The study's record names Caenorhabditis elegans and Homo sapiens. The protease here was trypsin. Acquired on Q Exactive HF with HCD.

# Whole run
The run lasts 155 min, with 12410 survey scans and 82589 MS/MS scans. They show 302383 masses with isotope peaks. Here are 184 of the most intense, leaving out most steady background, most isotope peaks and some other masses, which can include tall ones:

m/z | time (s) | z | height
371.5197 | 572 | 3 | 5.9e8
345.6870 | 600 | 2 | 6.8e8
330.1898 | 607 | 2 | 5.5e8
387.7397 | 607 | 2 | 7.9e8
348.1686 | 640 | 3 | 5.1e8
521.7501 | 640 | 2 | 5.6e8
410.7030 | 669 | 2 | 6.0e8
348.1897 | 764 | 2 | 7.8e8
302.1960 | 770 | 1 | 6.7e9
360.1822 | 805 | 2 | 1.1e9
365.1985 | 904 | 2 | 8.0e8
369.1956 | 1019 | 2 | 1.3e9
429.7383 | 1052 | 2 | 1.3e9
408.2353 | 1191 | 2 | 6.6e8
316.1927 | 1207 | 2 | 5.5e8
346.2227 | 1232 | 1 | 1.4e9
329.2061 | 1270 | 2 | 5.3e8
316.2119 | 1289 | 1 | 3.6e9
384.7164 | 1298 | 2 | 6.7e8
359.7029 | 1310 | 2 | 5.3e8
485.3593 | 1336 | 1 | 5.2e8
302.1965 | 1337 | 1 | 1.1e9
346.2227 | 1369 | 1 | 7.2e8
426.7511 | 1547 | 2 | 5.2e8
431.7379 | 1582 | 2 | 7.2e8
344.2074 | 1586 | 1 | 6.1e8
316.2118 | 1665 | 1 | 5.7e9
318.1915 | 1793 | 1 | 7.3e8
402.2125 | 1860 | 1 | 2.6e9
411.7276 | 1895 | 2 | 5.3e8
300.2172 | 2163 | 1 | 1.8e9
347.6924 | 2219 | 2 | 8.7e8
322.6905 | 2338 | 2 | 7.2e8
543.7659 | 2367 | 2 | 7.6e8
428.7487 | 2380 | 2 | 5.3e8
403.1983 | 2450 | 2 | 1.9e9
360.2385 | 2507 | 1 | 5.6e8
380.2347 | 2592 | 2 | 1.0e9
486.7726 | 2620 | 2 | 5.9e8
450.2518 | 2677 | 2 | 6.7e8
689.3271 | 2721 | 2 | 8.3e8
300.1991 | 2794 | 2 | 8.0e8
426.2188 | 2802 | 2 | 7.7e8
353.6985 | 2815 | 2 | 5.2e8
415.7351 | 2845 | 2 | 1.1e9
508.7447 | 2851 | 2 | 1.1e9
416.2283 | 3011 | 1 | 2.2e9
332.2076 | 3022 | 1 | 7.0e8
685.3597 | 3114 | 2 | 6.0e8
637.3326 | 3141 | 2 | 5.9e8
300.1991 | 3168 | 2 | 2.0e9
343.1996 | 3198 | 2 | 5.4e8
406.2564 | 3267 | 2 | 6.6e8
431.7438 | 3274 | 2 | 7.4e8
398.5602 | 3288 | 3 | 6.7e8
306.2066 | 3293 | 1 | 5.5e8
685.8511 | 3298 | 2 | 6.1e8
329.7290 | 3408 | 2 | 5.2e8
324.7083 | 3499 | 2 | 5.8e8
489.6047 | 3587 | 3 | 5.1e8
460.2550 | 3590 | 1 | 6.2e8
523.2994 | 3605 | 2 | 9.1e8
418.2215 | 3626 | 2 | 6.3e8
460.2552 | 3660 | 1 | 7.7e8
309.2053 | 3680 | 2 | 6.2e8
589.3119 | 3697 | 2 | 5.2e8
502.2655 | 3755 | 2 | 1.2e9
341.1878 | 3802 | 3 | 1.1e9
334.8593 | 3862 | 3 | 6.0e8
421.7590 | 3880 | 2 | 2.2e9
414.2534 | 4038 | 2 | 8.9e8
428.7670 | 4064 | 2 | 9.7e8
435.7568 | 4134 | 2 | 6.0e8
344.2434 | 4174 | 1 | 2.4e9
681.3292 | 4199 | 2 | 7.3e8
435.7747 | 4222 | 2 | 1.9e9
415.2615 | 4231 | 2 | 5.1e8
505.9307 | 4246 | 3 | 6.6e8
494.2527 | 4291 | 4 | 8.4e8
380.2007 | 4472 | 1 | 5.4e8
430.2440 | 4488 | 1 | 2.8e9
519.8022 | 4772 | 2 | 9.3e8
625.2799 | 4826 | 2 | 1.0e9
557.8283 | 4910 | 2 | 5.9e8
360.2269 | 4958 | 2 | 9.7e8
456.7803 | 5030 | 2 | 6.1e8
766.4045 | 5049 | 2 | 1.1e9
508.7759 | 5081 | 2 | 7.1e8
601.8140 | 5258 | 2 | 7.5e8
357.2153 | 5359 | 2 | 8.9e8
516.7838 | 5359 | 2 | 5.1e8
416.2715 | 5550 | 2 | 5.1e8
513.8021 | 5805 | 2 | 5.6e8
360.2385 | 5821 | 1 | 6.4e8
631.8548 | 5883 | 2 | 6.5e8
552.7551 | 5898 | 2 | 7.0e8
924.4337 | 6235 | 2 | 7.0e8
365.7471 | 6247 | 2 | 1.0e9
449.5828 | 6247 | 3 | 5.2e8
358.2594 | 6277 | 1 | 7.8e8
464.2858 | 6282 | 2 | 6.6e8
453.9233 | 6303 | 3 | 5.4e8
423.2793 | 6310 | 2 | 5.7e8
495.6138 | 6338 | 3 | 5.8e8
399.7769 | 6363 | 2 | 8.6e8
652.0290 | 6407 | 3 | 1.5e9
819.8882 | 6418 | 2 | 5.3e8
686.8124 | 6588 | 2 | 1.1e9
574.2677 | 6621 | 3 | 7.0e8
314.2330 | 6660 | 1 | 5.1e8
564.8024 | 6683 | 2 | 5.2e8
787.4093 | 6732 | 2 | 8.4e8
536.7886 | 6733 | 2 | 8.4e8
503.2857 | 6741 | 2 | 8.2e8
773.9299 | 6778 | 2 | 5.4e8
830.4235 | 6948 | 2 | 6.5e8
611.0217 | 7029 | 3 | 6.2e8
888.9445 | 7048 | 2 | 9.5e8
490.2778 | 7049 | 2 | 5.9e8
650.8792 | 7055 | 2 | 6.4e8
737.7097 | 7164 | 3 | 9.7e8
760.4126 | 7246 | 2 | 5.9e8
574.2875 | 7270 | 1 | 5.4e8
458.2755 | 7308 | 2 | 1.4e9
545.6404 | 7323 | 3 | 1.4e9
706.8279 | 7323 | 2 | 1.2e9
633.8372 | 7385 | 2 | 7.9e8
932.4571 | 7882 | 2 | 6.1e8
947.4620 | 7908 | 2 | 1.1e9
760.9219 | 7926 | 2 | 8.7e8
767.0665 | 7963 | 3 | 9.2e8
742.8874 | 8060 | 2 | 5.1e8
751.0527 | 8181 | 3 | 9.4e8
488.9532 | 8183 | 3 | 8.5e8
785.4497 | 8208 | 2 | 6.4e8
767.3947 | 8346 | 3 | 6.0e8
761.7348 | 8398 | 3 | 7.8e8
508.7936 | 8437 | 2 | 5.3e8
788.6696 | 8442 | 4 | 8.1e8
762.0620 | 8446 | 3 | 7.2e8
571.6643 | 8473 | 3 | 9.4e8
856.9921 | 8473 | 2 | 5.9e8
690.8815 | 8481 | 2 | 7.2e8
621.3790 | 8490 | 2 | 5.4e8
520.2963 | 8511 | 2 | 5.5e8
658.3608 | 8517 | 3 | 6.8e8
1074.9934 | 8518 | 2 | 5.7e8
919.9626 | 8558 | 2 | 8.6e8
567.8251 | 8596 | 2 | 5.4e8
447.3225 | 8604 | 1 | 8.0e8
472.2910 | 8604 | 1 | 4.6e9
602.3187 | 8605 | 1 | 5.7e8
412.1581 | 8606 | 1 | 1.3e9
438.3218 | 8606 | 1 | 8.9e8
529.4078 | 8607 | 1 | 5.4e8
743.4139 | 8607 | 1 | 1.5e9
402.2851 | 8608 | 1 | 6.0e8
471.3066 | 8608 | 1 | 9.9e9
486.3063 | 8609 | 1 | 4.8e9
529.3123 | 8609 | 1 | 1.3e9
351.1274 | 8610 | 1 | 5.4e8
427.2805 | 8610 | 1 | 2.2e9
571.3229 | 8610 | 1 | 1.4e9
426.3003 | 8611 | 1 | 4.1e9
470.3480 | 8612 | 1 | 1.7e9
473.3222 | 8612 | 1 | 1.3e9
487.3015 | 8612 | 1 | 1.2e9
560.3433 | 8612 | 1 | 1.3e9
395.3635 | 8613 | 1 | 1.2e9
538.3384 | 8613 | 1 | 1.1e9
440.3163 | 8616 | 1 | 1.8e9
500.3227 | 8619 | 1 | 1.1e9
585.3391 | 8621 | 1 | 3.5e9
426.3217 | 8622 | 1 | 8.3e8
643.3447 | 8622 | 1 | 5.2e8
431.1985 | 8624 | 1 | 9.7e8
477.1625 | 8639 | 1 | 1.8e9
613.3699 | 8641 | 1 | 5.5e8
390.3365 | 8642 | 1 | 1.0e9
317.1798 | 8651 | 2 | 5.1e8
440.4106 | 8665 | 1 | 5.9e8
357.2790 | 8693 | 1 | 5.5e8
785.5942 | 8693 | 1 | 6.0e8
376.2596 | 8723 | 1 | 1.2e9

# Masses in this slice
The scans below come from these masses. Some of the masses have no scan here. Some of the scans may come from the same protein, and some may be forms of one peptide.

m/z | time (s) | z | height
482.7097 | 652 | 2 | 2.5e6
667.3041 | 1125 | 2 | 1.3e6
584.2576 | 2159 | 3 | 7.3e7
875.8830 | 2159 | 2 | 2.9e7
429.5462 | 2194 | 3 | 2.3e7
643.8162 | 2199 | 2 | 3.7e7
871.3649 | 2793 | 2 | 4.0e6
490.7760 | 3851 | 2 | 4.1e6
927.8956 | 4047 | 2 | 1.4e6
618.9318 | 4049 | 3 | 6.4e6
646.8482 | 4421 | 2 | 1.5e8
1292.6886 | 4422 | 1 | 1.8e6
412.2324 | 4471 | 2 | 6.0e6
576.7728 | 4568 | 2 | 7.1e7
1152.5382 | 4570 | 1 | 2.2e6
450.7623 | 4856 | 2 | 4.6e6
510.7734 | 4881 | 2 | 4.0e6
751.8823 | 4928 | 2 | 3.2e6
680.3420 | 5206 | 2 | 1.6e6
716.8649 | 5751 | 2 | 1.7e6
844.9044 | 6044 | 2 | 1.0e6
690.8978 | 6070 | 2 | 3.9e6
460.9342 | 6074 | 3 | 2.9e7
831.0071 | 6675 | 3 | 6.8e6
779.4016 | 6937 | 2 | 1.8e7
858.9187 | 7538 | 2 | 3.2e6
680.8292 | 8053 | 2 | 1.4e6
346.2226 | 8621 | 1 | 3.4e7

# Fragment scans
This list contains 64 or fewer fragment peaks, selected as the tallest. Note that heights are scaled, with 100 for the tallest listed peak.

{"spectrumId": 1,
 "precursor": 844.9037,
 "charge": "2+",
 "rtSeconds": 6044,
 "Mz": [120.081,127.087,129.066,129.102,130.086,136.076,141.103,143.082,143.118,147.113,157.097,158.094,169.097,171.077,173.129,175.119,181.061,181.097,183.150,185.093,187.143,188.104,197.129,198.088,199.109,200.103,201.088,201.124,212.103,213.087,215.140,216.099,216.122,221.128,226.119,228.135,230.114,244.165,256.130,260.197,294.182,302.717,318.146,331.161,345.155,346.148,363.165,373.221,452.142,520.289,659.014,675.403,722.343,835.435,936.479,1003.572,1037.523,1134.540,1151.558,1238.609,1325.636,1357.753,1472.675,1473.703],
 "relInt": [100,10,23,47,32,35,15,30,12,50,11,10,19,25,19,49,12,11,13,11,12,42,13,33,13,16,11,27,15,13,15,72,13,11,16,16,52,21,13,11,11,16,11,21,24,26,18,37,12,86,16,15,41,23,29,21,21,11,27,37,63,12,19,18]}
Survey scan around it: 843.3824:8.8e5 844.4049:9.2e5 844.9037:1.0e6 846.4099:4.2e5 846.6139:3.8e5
Suggested sequence: NTFSSNTTLSDFPTR at M+1
Probability correct: 0.99
What each peak is:
120.081	immonium F
158.094	y(1)-NH3+
173.129	int(LS-CO)
175.119	y(1)+
181.097	int(PT-H2O)
187.143	int(TL-CO)
188.104	a(2)+
197.129	int(TL-H2O)
198.088	b(2)-H2O+
199.109	int(PT)
201.124	int(LS)
215.140	int(TL)
216.099	b(2)+
345.155	b(3)-H2O+
363.165	b(3)+
373.221	y(3)+
520.289	y(4)+
722.343	y(6)+
835.435	y(7)+
936.479	y(8)+
1037.523	y(9)+
1134.540	y(10)-NH3+
1151.558	y(10)+
1238.609	y(11)+
1325.636	y(12)+

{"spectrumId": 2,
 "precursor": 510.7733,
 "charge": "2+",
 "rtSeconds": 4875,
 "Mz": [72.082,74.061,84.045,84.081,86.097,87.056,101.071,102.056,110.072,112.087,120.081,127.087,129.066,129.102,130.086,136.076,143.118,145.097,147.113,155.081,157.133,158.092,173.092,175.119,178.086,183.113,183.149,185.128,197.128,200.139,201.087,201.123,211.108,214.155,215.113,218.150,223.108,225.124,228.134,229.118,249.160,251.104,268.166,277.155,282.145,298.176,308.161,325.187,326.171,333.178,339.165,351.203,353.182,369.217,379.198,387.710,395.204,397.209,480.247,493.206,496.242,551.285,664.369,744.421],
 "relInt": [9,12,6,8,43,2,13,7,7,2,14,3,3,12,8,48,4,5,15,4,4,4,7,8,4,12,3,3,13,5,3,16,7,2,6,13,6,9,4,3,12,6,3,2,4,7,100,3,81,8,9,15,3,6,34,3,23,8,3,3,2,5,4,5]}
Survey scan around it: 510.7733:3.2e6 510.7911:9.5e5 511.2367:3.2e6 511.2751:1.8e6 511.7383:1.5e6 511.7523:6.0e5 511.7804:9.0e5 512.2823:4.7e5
Suggested sequence: EVQLAFN(deam)AK
Probability correct: 0.98
What each peak is:
72.082	immonium V
84.045	immonium E-H2O
84.081	immonium K-NH3
86.097	immonium L/I
101.071	immonium Q
102.056	a(1)+
120.081	immonium F
129.102	y(1)-H2O+
130.086	y(1)-NH3+
147.113	y(1)+
200.139	y(2)-H2O+
201.123	a(2)+
211.108	b(2)-H2O+
218.150	y(2)+
229.118	b(2)+
333.178	y(3)+
339.165	b(3)-H2O+
480.247	y(4)+
551.285	y(5)+
664.369	y(6)+

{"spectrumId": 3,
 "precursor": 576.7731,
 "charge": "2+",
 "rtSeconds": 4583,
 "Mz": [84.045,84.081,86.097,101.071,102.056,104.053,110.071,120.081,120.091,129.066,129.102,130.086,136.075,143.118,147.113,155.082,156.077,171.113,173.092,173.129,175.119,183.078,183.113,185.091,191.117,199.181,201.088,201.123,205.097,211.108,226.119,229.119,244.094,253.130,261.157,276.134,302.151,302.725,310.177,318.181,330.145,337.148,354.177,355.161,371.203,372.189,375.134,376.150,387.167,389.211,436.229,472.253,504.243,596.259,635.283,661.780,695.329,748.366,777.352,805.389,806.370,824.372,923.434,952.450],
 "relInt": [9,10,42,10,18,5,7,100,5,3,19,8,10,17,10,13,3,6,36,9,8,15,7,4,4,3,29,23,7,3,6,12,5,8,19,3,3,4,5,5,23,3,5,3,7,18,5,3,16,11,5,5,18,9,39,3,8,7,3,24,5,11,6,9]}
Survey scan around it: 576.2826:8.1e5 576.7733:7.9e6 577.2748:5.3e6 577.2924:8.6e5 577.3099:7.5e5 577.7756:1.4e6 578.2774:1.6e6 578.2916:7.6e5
Suggested sequence: EAFGIMDQNK
Probability correct: 0.99
What each peak is:
84.045	immonium E-H2O
84.081	immonium K-NH3
86.097	immonium L/I
101.071	immonium Q
102.056	a(1)+
104.053	immonium M
120.081	immonium F
129.102	y(1)-H2O+
130.086	y(1)-NH3+
143.118	int(GI-CO)
147.113	y(1)+
171.113	int(GI)
173.092	a(2)+
183.078	b(2)-H2O+
201.088	b(2)+
205.097	int(FG)
244.094	int(DQ)
261.157	y(2)+
276.134	int(AFG)
318.181	int(FGI)
330.145	b(3)-H2O+
371.203	y(3)-H2O+
372.189	y(3)-NH3+
375.134	int(MDQ)
387.167	b(4)-H2O+
389.211	y(3)+
504.243	y(4)+
635.283	y(5)+
748.366	y(6)+
805.389	y(7)+
952.450	y(8)+

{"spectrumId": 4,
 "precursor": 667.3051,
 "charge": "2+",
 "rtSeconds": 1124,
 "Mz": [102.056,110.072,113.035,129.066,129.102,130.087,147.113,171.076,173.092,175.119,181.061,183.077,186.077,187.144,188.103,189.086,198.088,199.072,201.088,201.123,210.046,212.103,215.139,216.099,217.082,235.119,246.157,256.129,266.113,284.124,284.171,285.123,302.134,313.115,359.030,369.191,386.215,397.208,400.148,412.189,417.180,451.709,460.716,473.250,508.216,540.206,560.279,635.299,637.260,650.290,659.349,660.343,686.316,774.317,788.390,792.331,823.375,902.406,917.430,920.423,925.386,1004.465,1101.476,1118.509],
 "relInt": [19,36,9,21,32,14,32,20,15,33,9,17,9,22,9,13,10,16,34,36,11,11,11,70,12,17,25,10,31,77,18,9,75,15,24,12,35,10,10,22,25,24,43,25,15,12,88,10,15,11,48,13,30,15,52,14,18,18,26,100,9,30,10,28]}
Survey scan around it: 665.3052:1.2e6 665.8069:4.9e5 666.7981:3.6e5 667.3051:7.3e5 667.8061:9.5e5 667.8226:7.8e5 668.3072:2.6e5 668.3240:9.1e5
Suggested sequence: TNNSEEVSSPNR
Probability correct: 0.99
What each peak is:
102.056	immonium E
175.119	y(1)+
188.103	a(2)+
198.088	b(2)-H2O+
199.072	b(2)-NH3+
216.099	b(2)+
313.115	b(3)-NH3+
369.191	y(3)-NH3+
386.215	y(3)+
400.148	b(4)-NH3+
473.250	y(4)+
560.279	y(5)+
659.349	y(6)+
788.390	y(7)+
917.430	y(8)+
1004.465	y(9)+
1101.476	y(10)-NH3+
1118.509	y(10)+

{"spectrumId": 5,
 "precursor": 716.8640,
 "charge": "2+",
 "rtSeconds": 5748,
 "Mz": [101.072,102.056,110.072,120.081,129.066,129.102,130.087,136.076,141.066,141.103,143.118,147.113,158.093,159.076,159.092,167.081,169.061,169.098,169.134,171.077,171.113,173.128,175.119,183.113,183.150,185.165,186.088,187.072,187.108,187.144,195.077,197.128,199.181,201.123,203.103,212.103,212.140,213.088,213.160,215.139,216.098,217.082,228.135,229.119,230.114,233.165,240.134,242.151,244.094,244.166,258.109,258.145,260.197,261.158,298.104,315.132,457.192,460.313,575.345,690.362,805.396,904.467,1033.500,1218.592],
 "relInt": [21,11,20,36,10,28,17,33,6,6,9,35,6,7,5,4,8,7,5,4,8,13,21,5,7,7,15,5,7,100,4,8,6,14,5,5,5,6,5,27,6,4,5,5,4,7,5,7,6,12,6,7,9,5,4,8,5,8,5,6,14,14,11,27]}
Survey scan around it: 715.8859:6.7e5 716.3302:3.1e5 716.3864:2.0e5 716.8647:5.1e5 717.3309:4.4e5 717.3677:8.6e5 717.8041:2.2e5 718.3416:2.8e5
Suggested sequence: TIGQEVDDDSLLK
Probability correct: 0.99
What each peak is:
101.072	immonium Q
102.056	immonium E
129.102	y(1)-H2O+
130.087	y(1)-NH3+
147.113	y(1)+
187.144	a(2)+
197.128	b(2)-H2O+
215.139	b(2)+
244.166	a(3)+
260.197	y(2)+
315.132	int(GQE)
460.313	y(4)+
575.345	y(5)+
690.362	y(6)+
805.396	y(7)+
904.467	y(8)+
1033.500	y(9)+
1218.592	y(11)+

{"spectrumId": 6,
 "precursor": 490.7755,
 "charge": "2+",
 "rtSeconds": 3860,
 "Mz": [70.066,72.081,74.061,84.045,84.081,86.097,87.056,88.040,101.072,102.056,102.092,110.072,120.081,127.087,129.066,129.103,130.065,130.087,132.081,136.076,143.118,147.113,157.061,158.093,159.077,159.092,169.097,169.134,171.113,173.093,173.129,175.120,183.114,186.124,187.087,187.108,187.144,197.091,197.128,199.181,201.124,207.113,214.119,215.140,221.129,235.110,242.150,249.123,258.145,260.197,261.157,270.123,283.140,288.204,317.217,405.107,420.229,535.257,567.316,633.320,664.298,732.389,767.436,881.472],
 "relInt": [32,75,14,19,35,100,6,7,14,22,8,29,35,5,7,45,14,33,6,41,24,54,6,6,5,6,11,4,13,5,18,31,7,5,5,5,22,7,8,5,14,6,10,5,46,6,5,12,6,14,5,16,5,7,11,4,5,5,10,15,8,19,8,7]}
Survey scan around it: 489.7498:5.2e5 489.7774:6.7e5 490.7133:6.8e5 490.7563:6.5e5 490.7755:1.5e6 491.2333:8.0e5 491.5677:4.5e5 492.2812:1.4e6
Suggested sequence: VNSLSYGLK
Probability correct: 0.99
What each peak is:
72.081	immonium V
84.081	immonium K-NH3
86.097	immonium L/I
87.056	immonium N
129.103	y(1)-H2O+
130.087	y(1)-NH3+
136.076	immonium Y
147.113	y(1)+
186.124	a(2)+
197.091	b(2)-NH3+
214.119	b(2)+
260.197	y(2)+
283.140	b(3)-H2O+
317.217	y(3)+
567.316	y(5)+
767.436	y(7)+
881.472	y(8)+

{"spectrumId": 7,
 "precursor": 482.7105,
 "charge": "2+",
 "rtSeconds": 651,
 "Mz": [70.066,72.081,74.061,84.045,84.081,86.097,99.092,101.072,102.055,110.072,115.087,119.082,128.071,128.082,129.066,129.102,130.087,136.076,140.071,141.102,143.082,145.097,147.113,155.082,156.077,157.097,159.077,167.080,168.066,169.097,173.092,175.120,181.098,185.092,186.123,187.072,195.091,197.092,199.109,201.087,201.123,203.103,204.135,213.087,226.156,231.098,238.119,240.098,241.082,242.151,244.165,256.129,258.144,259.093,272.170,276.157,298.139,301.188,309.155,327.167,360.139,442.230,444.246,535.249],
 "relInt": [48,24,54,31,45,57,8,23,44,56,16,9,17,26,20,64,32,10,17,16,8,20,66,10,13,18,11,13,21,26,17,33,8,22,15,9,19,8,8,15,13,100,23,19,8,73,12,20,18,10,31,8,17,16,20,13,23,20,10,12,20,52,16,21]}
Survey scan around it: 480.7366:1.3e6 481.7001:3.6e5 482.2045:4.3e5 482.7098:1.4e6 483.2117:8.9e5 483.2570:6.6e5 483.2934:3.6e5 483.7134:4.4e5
Suggested sequence: unknown

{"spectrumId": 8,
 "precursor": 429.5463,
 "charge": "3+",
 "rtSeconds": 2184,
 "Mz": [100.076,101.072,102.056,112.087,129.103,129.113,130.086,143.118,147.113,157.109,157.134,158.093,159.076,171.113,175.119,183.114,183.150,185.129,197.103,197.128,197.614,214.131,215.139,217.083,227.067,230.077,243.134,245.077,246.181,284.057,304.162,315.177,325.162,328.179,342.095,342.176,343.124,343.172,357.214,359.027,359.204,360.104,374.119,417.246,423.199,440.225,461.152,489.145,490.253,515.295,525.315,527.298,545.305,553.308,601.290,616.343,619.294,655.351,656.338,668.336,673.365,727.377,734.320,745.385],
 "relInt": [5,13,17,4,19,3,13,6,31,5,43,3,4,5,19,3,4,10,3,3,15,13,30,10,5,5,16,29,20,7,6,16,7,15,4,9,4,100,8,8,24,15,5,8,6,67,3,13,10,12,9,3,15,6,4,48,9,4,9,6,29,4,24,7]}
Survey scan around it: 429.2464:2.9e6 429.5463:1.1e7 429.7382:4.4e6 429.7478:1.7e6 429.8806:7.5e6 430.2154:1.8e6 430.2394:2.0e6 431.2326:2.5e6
Suggested sequence: RGEPLDEDEVK
Probability correct: 0.99
What each peak is:
102.056	immonium E
112.087	immonium R-NH3
129.103	y(1)-H2O+
129.113	a(1)+
130.086	y(1)-NH3+
147.113	y(1)+
197.103	b(2)-NH3+
214.131	b(2)+
246.181	y(2)+
315.177	a(3)+
325.162	b(3)-H2O+
342.095	int(DED-H2O)
343.172	b(3)+
357.214	y(3)-H2O+
360.104	int(DED)
374.119	int(EDE)
423.199	b(4)-NH3+
440.225	b(4)+
489.145	int(DEDE)
490.253	y(4)+
525.315	a(5)+
553.308	b(5)+
619.294	y(5)+
668.336	b(6)+
734.320	y(6)+

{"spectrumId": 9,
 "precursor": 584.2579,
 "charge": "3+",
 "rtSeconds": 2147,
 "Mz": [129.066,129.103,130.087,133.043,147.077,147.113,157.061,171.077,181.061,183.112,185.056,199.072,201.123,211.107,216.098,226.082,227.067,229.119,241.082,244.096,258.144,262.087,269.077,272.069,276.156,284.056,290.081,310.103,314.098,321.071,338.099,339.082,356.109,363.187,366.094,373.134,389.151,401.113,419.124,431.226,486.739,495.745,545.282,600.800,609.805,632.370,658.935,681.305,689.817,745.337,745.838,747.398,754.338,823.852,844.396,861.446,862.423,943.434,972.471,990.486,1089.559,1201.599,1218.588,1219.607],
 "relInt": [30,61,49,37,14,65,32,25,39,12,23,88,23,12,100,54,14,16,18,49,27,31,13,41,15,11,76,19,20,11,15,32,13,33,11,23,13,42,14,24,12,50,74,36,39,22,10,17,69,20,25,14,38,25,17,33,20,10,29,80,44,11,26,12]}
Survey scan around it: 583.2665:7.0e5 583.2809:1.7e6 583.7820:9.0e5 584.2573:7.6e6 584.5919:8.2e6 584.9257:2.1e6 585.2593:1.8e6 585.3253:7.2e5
Suggested sequence: NEEC(cam)EVENDRISEK
Probability correct: 0.99
What each peak is:
129.103	y(1)-H2O+
130.087	y(1)-NH3+
133.043	immonium C(cam)
147.113	y(1)+
183.112	int(IS-H2O)
201.123	int(IS)
211.107	int(EV-H2O)
216.098	a(2)+
226.082	b(2)-H2O+
227.067	b(2)-NH3+
229.119	int(EV)
244.096	b(2)+
258.144	y(2)-H2O+
262.087	int(EC(cam)-CO)
272.069	int(EC(cam)-H2O)
276.156	y(2)+
290.081	int(EC(cam))
356.109	b(3)-NH3+
363.187	y(3)+
373.134	b(3)+
389.151	int(C(cam)EV)
401.113	int(EEC(cam)-H2O)
419.124	int(EEC(cam))
431.226	y(7)++
486.739	y(8)-H2O++
495.745	y(8)++
545.282	y(9)++
600.800	y(10)-H2O++
609.805	y(10)++
632.370	y(5)+
681.305	y(11)-NH3++
689.817	y(11)++
745.337	y(12)-H2O++
745.838	y(12)-H2O++ isotope
747.398	y(6)+
754.338	y(12)++
861.446	y(7)+
972.471	y(8)-H2O+
990.486	y(8)+
1089.559	y(9)+
1218.588	y(10)+

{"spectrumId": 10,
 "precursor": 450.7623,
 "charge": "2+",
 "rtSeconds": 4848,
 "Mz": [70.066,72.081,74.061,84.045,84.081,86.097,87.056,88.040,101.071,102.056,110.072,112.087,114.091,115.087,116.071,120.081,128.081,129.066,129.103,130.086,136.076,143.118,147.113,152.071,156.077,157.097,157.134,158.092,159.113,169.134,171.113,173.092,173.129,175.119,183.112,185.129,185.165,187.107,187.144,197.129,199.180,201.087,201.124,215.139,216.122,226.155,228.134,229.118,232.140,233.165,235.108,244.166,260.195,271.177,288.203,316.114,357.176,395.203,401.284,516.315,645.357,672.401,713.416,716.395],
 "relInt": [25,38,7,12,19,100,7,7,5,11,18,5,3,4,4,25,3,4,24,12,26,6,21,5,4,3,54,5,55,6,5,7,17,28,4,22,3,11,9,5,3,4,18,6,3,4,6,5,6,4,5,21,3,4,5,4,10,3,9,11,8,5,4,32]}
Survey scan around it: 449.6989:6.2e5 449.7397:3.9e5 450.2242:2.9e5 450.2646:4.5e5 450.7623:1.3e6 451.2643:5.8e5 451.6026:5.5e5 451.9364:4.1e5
Suggested sequence: ALAEDIIR
Probability correct: 0.99
What each peak is:
84.045	immonium E-H2O
86.097	immonium L/I
88.040	immonium D
102.056	immonium E
112.087	immonium R-NH3
157.134	a(2)+
158.092	y(1)-NH3+
175.119	y(1)+
185.129	b(2)+
271.177	y(2)-NH3+
288.203	y(2)+
316.114	int(AED)
401.284	y(3)+
516.315	y(4)+
645.357	y(5)+
716.395	y(6)+

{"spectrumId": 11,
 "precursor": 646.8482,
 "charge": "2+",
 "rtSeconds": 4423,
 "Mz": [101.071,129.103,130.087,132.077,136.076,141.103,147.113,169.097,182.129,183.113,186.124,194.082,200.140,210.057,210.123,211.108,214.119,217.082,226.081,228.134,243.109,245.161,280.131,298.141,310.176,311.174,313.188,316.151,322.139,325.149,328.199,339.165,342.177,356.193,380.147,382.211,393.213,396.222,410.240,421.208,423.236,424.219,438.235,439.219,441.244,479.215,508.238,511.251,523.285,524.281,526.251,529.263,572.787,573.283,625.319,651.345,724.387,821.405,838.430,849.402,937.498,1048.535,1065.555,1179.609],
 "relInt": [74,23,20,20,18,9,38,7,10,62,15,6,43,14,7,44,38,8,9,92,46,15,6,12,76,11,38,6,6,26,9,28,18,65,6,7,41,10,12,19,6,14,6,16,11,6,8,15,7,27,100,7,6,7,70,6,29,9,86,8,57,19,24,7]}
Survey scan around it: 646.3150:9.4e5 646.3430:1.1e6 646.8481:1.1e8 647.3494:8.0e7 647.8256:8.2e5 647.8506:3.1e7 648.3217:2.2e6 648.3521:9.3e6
Suggested sequence: LNQVNVVSEYK
Probability correct: 0.99
What each peak is:
101.071	immonium Q
129.103	y(1)-H2O+
130.087	y(1)-NH3+
136.076	immonium Y
147.113	y(1)+
186.124	int(VN-CO)
200.140	a(2)+
210.123	b(2)-H2O+
211.108	b(2)-NH3+
214.119	int(VN)
217.082	int(SE)
228.134	b(2)+
243.109	int(NQ)
298.141	int(VSE-H2O)
310.176	y(2)+
313.188	int(VNV)
316.151	int(VSE)
328.199	a(3)+
339.165	b(3)-NH3+
342.177	int(NQV)
356.193	b(3)+
380.147	int(SEY)
421.208	y(3)-H2O+
438.235	b(4)-NH3+
439.219	y(3)+
441.244	int(QVNV)
479.215	int(VSEY)
508.238	y(4)-H2O+
524.281	y(9)-H2O++
526.251	y(4)+
625.319	y(5)+
651.345	b(6)-NH3+
724.387	y(6)+
821.405	y(7)-NH3+
838.430	y(7)+
937.498	y(8)+
1048.535	y(9)-NH3+
1065.555	y(9)+
1179.609	y(10)+

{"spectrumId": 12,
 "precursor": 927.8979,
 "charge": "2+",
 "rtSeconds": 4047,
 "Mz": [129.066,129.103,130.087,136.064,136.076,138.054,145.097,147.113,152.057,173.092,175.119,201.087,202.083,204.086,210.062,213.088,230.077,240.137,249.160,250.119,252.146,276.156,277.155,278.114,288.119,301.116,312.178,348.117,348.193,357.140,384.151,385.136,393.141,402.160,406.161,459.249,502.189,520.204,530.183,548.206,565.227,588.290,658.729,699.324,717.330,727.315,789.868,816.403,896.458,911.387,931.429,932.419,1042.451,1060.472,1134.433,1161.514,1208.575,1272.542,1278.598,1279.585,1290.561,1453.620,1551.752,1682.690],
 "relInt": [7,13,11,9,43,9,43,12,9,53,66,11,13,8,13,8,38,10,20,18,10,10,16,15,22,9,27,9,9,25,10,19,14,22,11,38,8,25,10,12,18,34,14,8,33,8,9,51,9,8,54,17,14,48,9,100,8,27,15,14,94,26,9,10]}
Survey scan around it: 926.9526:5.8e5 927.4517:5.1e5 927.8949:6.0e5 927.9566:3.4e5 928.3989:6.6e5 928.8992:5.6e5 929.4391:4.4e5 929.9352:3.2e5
Suggested sequence: TADNYETEDVEEFHR
Probability correct: 0.99
What each peak is:
136.076	immonium Y
145.097	a(2)+
173.092	b(2)+
175.119	y(1)+
202.083	int(DN-CO)
230.077	int(DN)
250.119	int(NY-CO)
278.114	int(NY)
288.119	b(3)+
301.116	int(ADN)
312.178	y(2)+
384.151	b(4)-H2O+
385.136	b(4)-NH3+
393.141	int(DNY)
402.160	b(4)+
406.161	int(EEF)
459.249	y(3)+
548.206	b(5)-NH3+
565.227	b(5)+
588.290	y(4)+
699.324	y(5)-H2O+
717.330	y(5)+
727.315	y(11)++
816.403	y(6)+
931.429	y(7)+
1042.451	y(8)-H2O+
1060.472	y(8)+
1161.514	y(9)+
1272.542	y(10)-H2O+
1290.561	y(10)+
1453.620	y(11)+
1682.690	y(13)+

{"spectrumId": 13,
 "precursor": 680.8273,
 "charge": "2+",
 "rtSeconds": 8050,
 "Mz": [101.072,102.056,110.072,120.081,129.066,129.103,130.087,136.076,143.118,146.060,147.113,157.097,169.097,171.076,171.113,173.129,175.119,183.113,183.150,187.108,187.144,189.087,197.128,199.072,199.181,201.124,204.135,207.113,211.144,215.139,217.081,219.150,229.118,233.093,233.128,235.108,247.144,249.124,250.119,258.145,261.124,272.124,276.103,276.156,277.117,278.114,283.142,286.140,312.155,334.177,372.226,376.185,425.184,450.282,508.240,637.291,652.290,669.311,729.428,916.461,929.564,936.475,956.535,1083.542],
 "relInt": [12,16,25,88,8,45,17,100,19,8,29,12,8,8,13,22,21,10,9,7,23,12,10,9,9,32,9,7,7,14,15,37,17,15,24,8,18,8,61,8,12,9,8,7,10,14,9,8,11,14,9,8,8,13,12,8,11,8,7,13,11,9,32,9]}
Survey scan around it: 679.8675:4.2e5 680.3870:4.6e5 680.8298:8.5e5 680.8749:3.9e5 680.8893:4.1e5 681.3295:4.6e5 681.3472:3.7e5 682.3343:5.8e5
Suggested sequence: NYFSLVETMEK
Probability correct: 0.99
What each peak is:
102.056	immonium E
120.081	immonium F
129.103	y(1)-H2O+
130.087	y(1)-NH3+
136.076	immonium Y
147.113	y(1)+
250.119	a(2)+
258.145	y(2)-H2O+
276.156	y(2)+
278.114	b(2)+
425.184	b(3)+
508.240	y(4)+
637.291	y(5)+
936.475	y(8)+
1083.542	y(9)+

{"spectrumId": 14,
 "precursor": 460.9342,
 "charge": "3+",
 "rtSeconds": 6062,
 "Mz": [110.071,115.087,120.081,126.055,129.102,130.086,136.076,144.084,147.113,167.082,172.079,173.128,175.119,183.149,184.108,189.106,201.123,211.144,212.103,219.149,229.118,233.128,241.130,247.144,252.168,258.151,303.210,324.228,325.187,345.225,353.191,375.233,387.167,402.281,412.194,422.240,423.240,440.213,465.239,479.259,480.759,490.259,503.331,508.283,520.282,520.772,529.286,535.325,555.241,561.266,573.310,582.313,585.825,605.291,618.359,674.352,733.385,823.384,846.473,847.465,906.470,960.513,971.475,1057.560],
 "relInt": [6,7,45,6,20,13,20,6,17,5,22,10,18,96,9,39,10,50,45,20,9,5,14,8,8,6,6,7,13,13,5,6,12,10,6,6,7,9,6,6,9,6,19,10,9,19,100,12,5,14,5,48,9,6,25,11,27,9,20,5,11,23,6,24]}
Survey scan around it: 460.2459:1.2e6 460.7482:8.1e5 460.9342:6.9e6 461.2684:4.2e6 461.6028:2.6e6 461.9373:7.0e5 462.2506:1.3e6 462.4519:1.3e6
Suggested sequence: LPLPNLDDTVRK
Probability correct: 0.99
What each peak is:
129.102	y(1)-H2O+
130.086	y(1)-NH3+
147.113	y(1)+
173.128	int(TV-CO)
183.149	a(2)+
184.108	int(PN-CO)
201.123	int(TV)
211.144	b(2)+
212.103	int(PN)
229.118	int(LD)
252.168	y(4)++
303.210	y(2)+
324.228	b(3)+
325.187	int(LPN)
353.191	y(9)+++
402.281	y(3)+
422.240	int(PLPN)
423.240	y(11)+++
440.213	int(PNLD)
480.759	y(8)++
503.331	y(4)+
520.282	y(9)-H2O++
520.772	y(9)-NH3++
529.286	y(9)++
535.325	b(5)+
555.241	int(PNLDD)
585.825	y(10)++
618.359	y(5)+
733.385	y(6)+
846.473	y(7)+
960.513	y(8)+
1057.560	y(9)+

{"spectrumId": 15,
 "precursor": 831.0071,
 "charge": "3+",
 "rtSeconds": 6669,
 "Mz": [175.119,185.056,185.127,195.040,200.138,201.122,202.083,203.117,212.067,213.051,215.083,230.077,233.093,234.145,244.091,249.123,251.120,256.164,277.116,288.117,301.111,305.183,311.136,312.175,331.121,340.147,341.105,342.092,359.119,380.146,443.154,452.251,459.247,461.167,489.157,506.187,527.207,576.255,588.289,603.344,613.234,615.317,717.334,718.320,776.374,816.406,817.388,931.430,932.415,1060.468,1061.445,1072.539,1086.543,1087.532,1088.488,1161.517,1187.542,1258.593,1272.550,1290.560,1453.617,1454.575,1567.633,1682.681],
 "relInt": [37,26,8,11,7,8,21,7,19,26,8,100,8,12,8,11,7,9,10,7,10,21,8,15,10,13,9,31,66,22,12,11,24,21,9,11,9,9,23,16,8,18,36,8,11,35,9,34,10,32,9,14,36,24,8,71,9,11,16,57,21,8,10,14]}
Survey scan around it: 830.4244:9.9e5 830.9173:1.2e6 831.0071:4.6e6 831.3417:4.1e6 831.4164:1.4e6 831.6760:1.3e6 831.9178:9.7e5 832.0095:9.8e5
Against scan 12, this peptide measures about 636.22 Da heavier. The peaks in common include that scan's y(5)+, y(6)+, y(7)+, y(8)+, y(9)+, y(10)+, y(11)+ and y(13)+.
Suggested sequence: DNEFMTADNYETEDVEEFHR
Probability correct: 0.99
What each peak is:
175.119	y(1)+
202.083	a(2)+
212.067	b(2)-H2O+
213.051	b(2)-NH3+
230.077	b(2)+
244.091	int(NE)
249.123	int(EF-CO)
277.116	int(EF)
288.117	int(TAD)
312.175	y(2)+
331.121	a(3)+
342.092	b(3)-NH3+
359.119	b(3)+
459.247	y(3)+
489.157	b(4)-NH3+
506.187	b(4)+
588.289	y(4)+
717.334	y(5)+
816.406	y(6)+
931.430	y(7)+
1060.468	y(8)+
1161.517	y(9)+
1272.550	y(10)-H2O+
1290.560	y(10)+
1453.617	y(11)+
1682.681	y(13)+

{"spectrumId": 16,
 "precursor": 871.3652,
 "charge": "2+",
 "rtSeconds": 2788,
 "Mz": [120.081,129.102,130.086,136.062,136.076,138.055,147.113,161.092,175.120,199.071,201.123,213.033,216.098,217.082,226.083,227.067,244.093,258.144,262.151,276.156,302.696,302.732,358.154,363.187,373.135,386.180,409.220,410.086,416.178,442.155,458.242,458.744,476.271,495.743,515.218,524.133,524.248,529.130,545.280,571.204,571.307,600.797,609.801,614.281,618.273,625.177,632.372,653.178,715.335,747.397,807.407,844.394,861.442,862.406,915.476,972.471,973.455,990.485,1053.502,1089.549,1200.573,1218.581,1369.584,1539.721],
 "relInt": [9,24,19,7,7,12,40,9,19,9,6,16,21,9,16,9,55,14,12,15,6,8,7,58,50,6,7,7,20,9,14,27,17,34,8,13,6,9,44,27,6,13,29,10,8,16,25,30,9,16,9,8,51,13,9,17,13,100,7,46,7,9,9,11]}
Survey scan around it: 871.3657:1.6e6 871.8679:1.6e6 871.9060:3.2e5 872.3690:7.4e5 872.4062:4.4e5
Relative to scan 9, this peptide measures about 9.04 Da lighter. Recurring here: scan 9's y(5)+, y(6)+, y(7)+, y(8)+, y(8)++, y(9)+, y(9)++ and y(10)++.
Suggested sequence: NEEC(triox)EVENDRISEK
Probability correct: 0.90
What each peak is:
129.102	y(1)-H2O+
130.086	y(1)-NH3+
147.113	y(1)+
199.071	int(SE-H2O)
201.123	int(IS)
216.098	a(2)+
217.082	int(SE)
226.083	b(2)-H2O+
227.067	b(2)-NH3+
244.093	b(2)+
258.144	y(2)-H2O+
276.156	y(2)+
363.187	y(3)+
373.135	b(3)+
386.180	int(NDR)
410.086	int(EEC(triox))
476.271	y(4)+
495.743	y(8)++
515.218	int(ENDR)
524.133	b(4)+
545.280	y(9)++
600.797	y(10)-H2O++
609.801	y(10)++
625.177	a(5)+
632.372	y(5)+
653.178	b(5)+
747.397	y(6)+
861.442	y(7)+
972.471	y(8)-H2O+
973.455	y(8)-NH3+
990.485	y(8)+
1089.549	y(9)+
1369.584	y(11)+

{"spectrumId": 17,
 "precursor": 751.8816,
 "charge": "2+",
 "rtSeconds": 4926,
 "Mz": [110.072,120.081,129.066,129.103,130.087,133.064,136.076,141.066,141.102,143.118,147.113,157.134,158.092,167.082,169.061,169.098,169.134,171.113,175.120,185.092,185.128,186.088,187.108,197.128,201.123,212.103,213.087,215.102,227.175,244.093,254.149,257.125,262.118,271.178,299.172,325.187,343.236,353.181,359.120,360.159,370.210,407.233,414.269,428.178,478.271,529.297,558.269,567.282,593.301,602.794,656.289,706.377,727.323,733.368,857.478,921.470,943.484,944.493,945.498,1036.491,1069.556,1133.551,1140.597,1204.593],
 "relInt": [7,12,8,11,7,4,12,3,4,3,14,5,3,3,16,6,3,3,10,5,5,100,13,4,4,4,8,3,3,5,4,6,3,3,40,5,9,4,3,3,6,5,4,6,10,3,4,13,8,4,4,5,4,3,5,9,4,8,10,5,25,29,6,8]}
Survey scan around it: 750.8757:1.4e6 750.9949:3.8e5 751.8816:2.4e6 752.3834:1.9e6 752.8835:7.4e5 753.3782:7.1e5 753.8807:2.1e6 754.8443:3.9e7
Suggested sequence: GQIAPDSQIDAM(ox)IK
Probability correct: 0.99
What each peak is:
129.103	y(1)-H2O+
130.087	y(1)-NH3+
141.102	int(AP-CO)
147.113	y(1)+
157.134	int(IA-CO)
158.092	a(2)+
169.061	b(2)-NH3+
169.098	int(AP)
185.092	int(PD-CO)
185.128	int(IA)
186.088	b(2)+
213.087	int(PD)
271.178	a(3)+
299.172	b(3)+
343.236	y(3)-CH4SO+
353.181	b(4)-NH3+
370.210	b(4)+
407.233	y(3)+
414.269	y(4)-CH4SO+
428.178	int(PDSQ)
478.271	y(4)+
529.297	y(5)-CH4SO+
558.269	y(10)-H2O++
567.282	y(10)++
593.301	y(5)+
602.794	y(11)++
656.289	int(PDSQID)
706.377	y(6)+
857.478	y(8)-CH4SO+
921.470	y(8)+
1036.491	y(9)+
1069.556	y(10)-CH4SO+
1133.551	y(10)+
1140.597	y(11)-CH4SO+
1204.593	y(11)+

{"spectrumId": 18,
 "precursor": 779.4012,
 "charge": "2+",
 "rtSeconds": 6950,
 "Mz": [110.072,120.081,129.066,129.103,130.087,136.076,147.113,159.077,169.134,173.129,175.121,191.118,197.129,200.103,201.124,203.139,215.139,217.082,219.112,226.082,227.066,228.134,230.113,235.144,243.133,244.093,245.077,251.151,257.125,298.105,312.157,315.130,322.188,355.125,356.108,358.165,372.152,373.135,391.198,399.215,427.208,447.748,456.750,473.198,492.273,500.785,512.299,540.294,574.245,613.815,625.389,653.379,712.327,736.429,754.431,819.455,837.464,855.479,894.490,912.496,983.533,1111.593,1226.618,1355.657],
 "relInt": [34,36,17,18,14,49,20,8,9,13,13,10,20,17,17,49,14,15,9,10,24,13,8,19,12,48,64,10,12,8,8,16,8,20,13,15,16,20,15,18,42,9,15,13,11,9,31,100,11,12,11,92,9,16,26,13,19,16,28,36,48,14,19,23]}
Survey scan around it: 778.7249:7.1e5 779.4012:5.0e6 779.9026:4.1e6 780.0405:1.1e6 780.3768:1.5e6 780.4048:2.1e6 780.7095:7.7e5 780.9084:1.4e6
Suggested sequence: AFAHLITTGAQDELA
Probability correct: 0.99
What each peak is:
110.072	immonium H
120.081	immonium F
129.066	int(GA)
159.077	int(TG)
191.118	a(2)+
197.129	int(IT-H2O)
200.103	int(AQ)
203.139	y(2)+
215.139	int(IT)
217.082	int(DE-CO)
219.112	b(2)+
227.066	int(DE-H2O)
230.113	int(TGA)
243.133	int(EL)
244.093	int(QD)
245.077	int(DE)
251.151	int(HL)
257.125	int(GAQ)
315.130	int(AQD)
322.188	int(AHL)
355.125	int(QDE-H2O)
372.152	int(GAQD)
373.135	int(QDE)
399.215	a(4)+
427.208	b(4)+
447.748	b(9)-H2O++
456.750	b(9)++
492.273	b(10)++
512.299	a(5)+
540.294	b(5)+
613.815	b(12)++
653.379	b(6)+
754.431	b(7)+
837.464	b(8)-H2O+
855.479	b(8)+
894.490	b(9)-H2O+
912.496	b(9)+
983.533	b(10)+
1111.593	b(11)+
1226.618	b(12)+
1355.657	b(13)+

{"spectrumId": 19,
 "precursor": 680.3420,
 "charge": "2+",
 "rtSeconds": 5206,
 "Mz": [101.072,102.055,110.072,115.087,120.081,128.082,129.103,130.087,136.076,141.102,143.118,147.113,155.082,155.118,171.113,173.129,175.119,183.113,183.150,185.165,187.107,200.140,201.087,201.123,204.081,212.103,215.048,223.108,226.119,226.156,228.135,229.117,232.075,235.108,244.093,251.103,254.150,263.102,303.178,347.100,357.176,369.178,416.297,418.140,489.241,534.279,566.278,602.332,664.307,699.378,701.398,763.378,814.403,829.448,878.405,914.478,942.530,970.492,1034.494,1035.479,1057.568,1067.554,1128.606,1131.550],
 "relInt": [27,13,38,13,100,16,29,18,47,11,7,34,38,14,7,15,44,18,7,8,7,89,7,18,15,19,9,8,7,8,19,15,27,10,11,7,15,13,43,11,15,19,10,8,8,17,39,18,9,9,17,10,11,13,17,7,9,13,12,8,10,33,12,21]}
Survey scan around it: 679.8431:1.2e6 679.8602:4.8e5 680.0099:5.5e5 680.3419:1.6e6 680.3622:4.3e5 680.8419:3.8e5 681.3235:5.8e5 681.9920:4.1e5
Suggested sequence: AC(cam)ADLQVLADQR
Probability correct: 0.99
What each peak is:
101.072	immonium Q
175.119	y(1)+
204.081	a(2)+
232.075	b(2)+
303.178	y(2)+
418.140	b(4)+
489.241	y(4)+
602.332	y(5)+
701.398	y(6)+
829.448	y(7)+
942.530	y(8)+
1057.568	y(9)+
1128.606	y(10)+
Likely co-fragmented peptide: NIPGVDVM(ox)NVER [z=2] - b(2)+ 228.135, y(5)+ 664.307, y(6)+ 763.378, y(7)+ 878.405, y(9)+ 1034.494, y(10)+ 1131.550

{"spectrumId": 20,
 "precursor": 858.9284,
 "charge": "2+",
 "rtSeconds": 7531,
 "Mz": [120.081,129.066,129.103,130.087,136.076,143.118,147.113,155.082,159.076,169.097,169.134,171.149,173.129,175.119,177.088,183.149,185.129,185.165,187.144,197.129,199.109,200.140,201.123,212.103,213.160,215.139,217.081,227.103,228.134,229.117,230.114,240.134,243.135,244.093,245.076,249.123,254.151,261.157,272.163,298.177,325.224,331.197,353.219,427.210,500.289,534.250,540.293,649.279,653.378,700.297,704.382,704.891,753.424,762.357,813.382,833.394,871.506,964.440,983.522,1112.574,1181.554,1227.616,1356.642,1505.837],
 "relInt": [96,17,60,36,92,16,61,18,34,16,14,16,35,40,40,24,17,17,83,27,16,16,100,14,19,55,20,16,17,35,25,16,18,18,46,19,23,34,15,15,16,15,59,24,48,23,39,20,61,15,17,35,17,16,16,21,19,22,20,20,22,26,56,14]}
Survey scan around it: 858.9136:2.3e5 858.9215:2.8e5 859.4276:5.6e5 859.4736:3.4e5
Against scan 18, this peptide measures about 159.05 Da heavier. Shared peaks include that scan's b(4)+, b(5)+, b(6)+ and b(10)+.
Suggested sequence: AFAHLITTGAQ(deam)DELASA
Probability correct: 0.98
What each peak is:
120.081	immonium F
159.076	y(2)-H2O+
177.088	y(2)+
230.114	y(3)-H2O+
254.151	int(LAS-H2O)
272.163	int(LAS)
427.210	b(4)+
540.293	b(5)+
653.378	b(6)+
983.522	b(10)+
1112.574	b(11)+
1227.616	b(12)+
1356.642	b(13)+

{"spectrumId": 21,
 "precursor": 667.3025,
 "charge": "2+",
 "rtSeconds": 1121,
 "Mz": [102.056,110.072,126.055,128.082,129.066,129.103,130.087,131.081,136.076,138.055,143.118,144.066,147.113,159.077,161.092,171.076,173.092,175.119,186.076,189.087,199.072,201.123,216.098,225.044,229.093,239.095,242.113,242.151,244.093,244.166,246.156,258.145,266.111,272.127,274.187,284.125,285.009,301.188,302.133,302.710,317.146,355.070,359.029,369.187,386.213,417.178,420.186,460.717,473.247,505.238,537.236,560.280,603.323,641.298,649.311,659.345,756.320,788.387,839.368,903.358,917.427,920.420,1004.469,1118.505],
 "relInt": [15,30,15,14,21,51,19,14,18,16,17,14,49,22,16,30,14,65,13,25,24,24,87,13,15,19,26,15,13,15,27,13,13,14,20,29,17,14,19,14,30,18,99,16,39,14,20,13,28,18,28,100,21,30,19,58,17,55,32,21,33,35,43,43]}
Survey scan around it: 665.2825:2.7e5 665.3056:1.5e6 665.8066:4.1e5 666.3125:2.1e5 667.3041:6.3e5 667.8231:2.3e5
The same precursor as scan 4 and at about the same time. Recurring here: that scan's y(3)+, y(4)+, y(5)+, y(6)+, y(7)+, y(8)+, y(9)+ and y(10)+.
Suggested sequence: TNNSEEVSSPNR
Probability correct: 0.99
What each peak is:
102.056	immonium E
175.119	y(1)+
199.072	b(2)-NH3+
216.098	b(2)+
369.187	y(3)-NH3+
386.213	y(3)+
417.178	b(4)+
473.247	y(4)+
560.280	y(5)+
659.345	y(6)+
756.320	b(7)-H2O+
788.387	y(7)+
917.427	y(8)+
1004.469	y(9)+
1118.505	y(10)+

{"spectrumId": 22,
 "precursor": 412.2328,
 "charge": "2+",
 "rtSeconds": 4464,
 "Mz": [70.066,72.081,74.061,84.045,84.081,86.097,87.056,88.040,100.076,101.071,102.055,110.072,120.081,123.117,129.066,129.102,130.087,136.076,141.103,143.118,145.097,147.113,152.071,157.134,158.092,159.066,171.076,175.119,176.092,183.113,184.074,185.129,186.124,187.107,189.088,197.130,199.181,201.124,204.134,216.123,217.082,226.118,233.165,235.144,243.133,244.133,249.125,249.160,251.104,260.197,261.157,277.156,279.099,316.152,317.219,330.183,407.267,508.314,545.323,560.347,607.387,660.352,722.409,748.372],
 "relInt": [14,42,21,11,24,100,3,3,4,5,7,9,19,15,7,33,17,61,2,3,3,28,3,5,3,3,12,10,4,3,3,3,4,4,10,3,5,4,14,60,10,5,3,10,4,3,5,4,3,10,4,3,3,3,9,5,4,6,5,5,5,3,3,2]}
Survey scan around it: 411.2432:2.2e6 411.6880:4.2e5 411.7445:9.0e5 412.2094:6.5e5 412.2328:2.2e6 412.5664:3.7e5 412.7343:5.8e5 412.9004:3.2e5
Suggested sequence: TDVTFLK
Probability correct: 0.99
What each peak is:
72.081	immonium V
74.061	a(1)+
84.081	immonium K-NH3
86.097	immonium L/I
88.040	immonium D
120.081	immonium F
129.102	y(1)-H2O+
130.087	y(1)-NH3+
147.113	y(1)+
189.088	a(2)+
217.082	b(2)+
260.197	y(2)+
316.152	b(3)+
407.267	y(3)+
508.314	y(4)+
607.387	y(5)+
722.409	y(6)+

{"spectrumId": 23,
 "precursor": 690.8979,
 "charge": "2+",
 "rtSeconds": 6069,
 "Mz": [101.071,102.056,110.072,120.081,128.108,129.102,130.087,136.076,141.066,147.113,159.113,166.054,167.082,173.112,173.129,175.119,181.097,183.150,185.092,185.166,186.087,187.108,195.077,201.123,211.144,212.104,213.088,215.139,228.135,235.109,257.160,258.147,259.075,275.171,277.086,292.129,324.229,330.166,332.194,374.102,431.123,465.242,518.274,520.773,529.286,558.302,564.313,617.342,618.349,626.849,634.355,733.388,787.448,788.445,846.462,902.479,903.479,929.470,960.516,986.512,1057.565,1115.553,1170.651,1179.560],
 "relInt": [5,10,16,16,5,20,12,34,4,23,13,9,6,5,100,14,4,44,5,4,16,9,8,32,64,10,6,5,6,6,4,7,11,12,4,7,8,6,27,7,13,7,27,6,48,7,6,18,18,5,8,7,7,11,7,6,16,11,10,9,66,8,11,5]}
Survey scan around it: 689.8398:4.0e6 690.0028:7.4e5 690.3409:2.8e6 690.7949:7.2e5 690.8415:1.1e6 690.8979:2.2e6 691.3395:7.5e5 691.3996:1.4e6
Same neutral mass as scan 14, in a different charge state and at about the same time. Recurring here: scan 14's b(2)+, b(3)+, y(1)+, y(6)+, y(7)+, y(8)+, y(9)+ and y(9)++.
Suggested sequence: LPLPNLDDTVRK
Probability correct: 0.99
What each peak is:
129.102	y(1)-H2O+
130.087	y(1)-NH3+
147.113	y(1)+
183.150	a(2)+
211.144	b(2)+
324.229	b(3)+
520.773	y(9)-NH3++
529.286	y(9)++
634.355	y(11)++
733.388	y(6)+
846.462	y(7)+
960.516	y(8)+
1057.565	y(9)+
1170.651	y(10)+
Likely co-fragmented peptide: SIEM(ox)DGLVWGGAK [z=2] - b(2)+ 201.123, y(3)+ 275.171, b(3)+ 330.166, y(4)+ 332.194, y(5)+ 518.274, y(6)+ 617.342, y(8)+ 787.448, y(9)+ 902.479

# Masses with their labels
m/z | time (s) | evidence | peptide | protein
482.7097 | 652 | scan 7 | unknown | -
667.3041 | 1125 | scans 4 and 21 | TNNSEEVSSPNR | evl-14
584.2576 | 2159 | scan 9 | NEEC(cam)EVENDRISEK | vit-5 (or a close relative)
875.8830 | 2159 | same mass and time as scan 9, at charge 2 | NEEC(cam)EVENDRISEK | vit-5 (or a close relative)
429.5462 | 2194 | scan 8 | RGEPLDEDEVK | mlc-2 (or a close relative)
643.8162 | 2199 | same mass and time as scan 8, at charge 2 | RGEPLDEDEVK | mlc-2 (or a close relative)
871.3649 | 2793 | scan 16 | NEEC(triox)EVENDRISEK | vit-5 (or a close relative)
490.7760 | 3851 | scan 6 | VNSLSYGLK | swd-2.2
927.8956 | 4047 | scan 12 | TADNYETEDVEEFHR | vit-5 (or a close relative)
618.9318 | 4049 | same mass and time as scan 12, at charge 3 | TADNYETEDVEEFHR | vit-5 (or a close relative)
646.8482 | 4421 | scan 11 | LNQVNVVSEYK | vit-5 (or a close relative)
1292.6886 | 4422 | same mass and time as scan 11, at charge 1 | LNQVNVVSEYK | vit-5 (or a close relative)
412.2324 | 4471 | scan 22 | TDVTFLK | FTH domain-containing protein (G5ECG9)
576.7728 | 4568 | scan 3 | EAFGIMDQNK | mlc-2 (or a close relative)
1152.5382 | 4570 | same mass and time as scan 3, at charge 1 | EAFGIMDQNK | mlc-2 (or a close relative)
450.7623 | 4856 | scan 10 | ALAEDIIR | evl-14
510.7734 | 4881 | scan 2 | EVQLAFN(deam)AK | vit-5
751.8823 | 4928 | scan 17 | GQIAPDSQIDAM(ox)IK | mlc-2 (or a close relative)
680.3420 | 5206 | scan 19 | AC(cam)ADLQVLADQR | 3-dehydrosphinganine reductase (U4PBL3)
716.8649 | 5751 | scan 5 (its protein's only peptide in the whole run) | TIGQEVDDDSLLK | srap-1 (rests on one peptide)
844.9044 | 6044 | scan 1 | NTFSSNTTLSDFPTR at M+1 | FTH domain-containing protein (G5ECG9)
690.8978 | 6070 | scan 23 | LPLPNLDDTVRK | cpt-1
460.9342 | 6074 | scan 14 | LPLPNLDDTVRK | cpt-1
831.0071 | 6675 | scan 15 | DNEFMTADNYETEDVEEFHR | vit-5 (or a close relative)
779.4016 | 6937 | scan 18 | AFAHLITTGAQDELA | mlc-2 (or a close relative)
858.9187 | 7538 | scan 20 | AFAHLITTGAQ(deam)DELASA | mlc-2 (or a close relative)
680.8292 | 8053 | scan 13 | NYFSLVETMEK | evl-14
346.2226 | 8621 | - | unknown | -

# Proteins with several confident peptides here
- Scans 1 and 22: 2 peptides of FTH domain-containing protein (CELE_F16H6.10, G5ECG9). These scans cover residues 104-110 and 251-265 of its 270 residues.
- Scans 2, 9, 11, 12, 15 and 16: 5 peptides of Vitellogenin-5 (vit-5, P06125). These scans cover residues 1150-1158, 1205-1215, 1446-1465 and 1471-1484 of its 1603 residues. 4 of the peptides could also come from a close relative.
- Scans 3, 8, 17, 18 and 20: 5 peptides of Myosin regulatory light chain 2 (mlc-2, P19626). These scans cover residues 31-40, 57-70, 126-136 and 154-170 of its 170 residues. Each could also come from a close relative.
- Scans 4, 10, 13 and 21: 3 peptides of Cnd1 domain-containing protein (evl-14, G5EC05). These scans cover residues 39-50, 124-134 and 247-254 of its 1570 residues.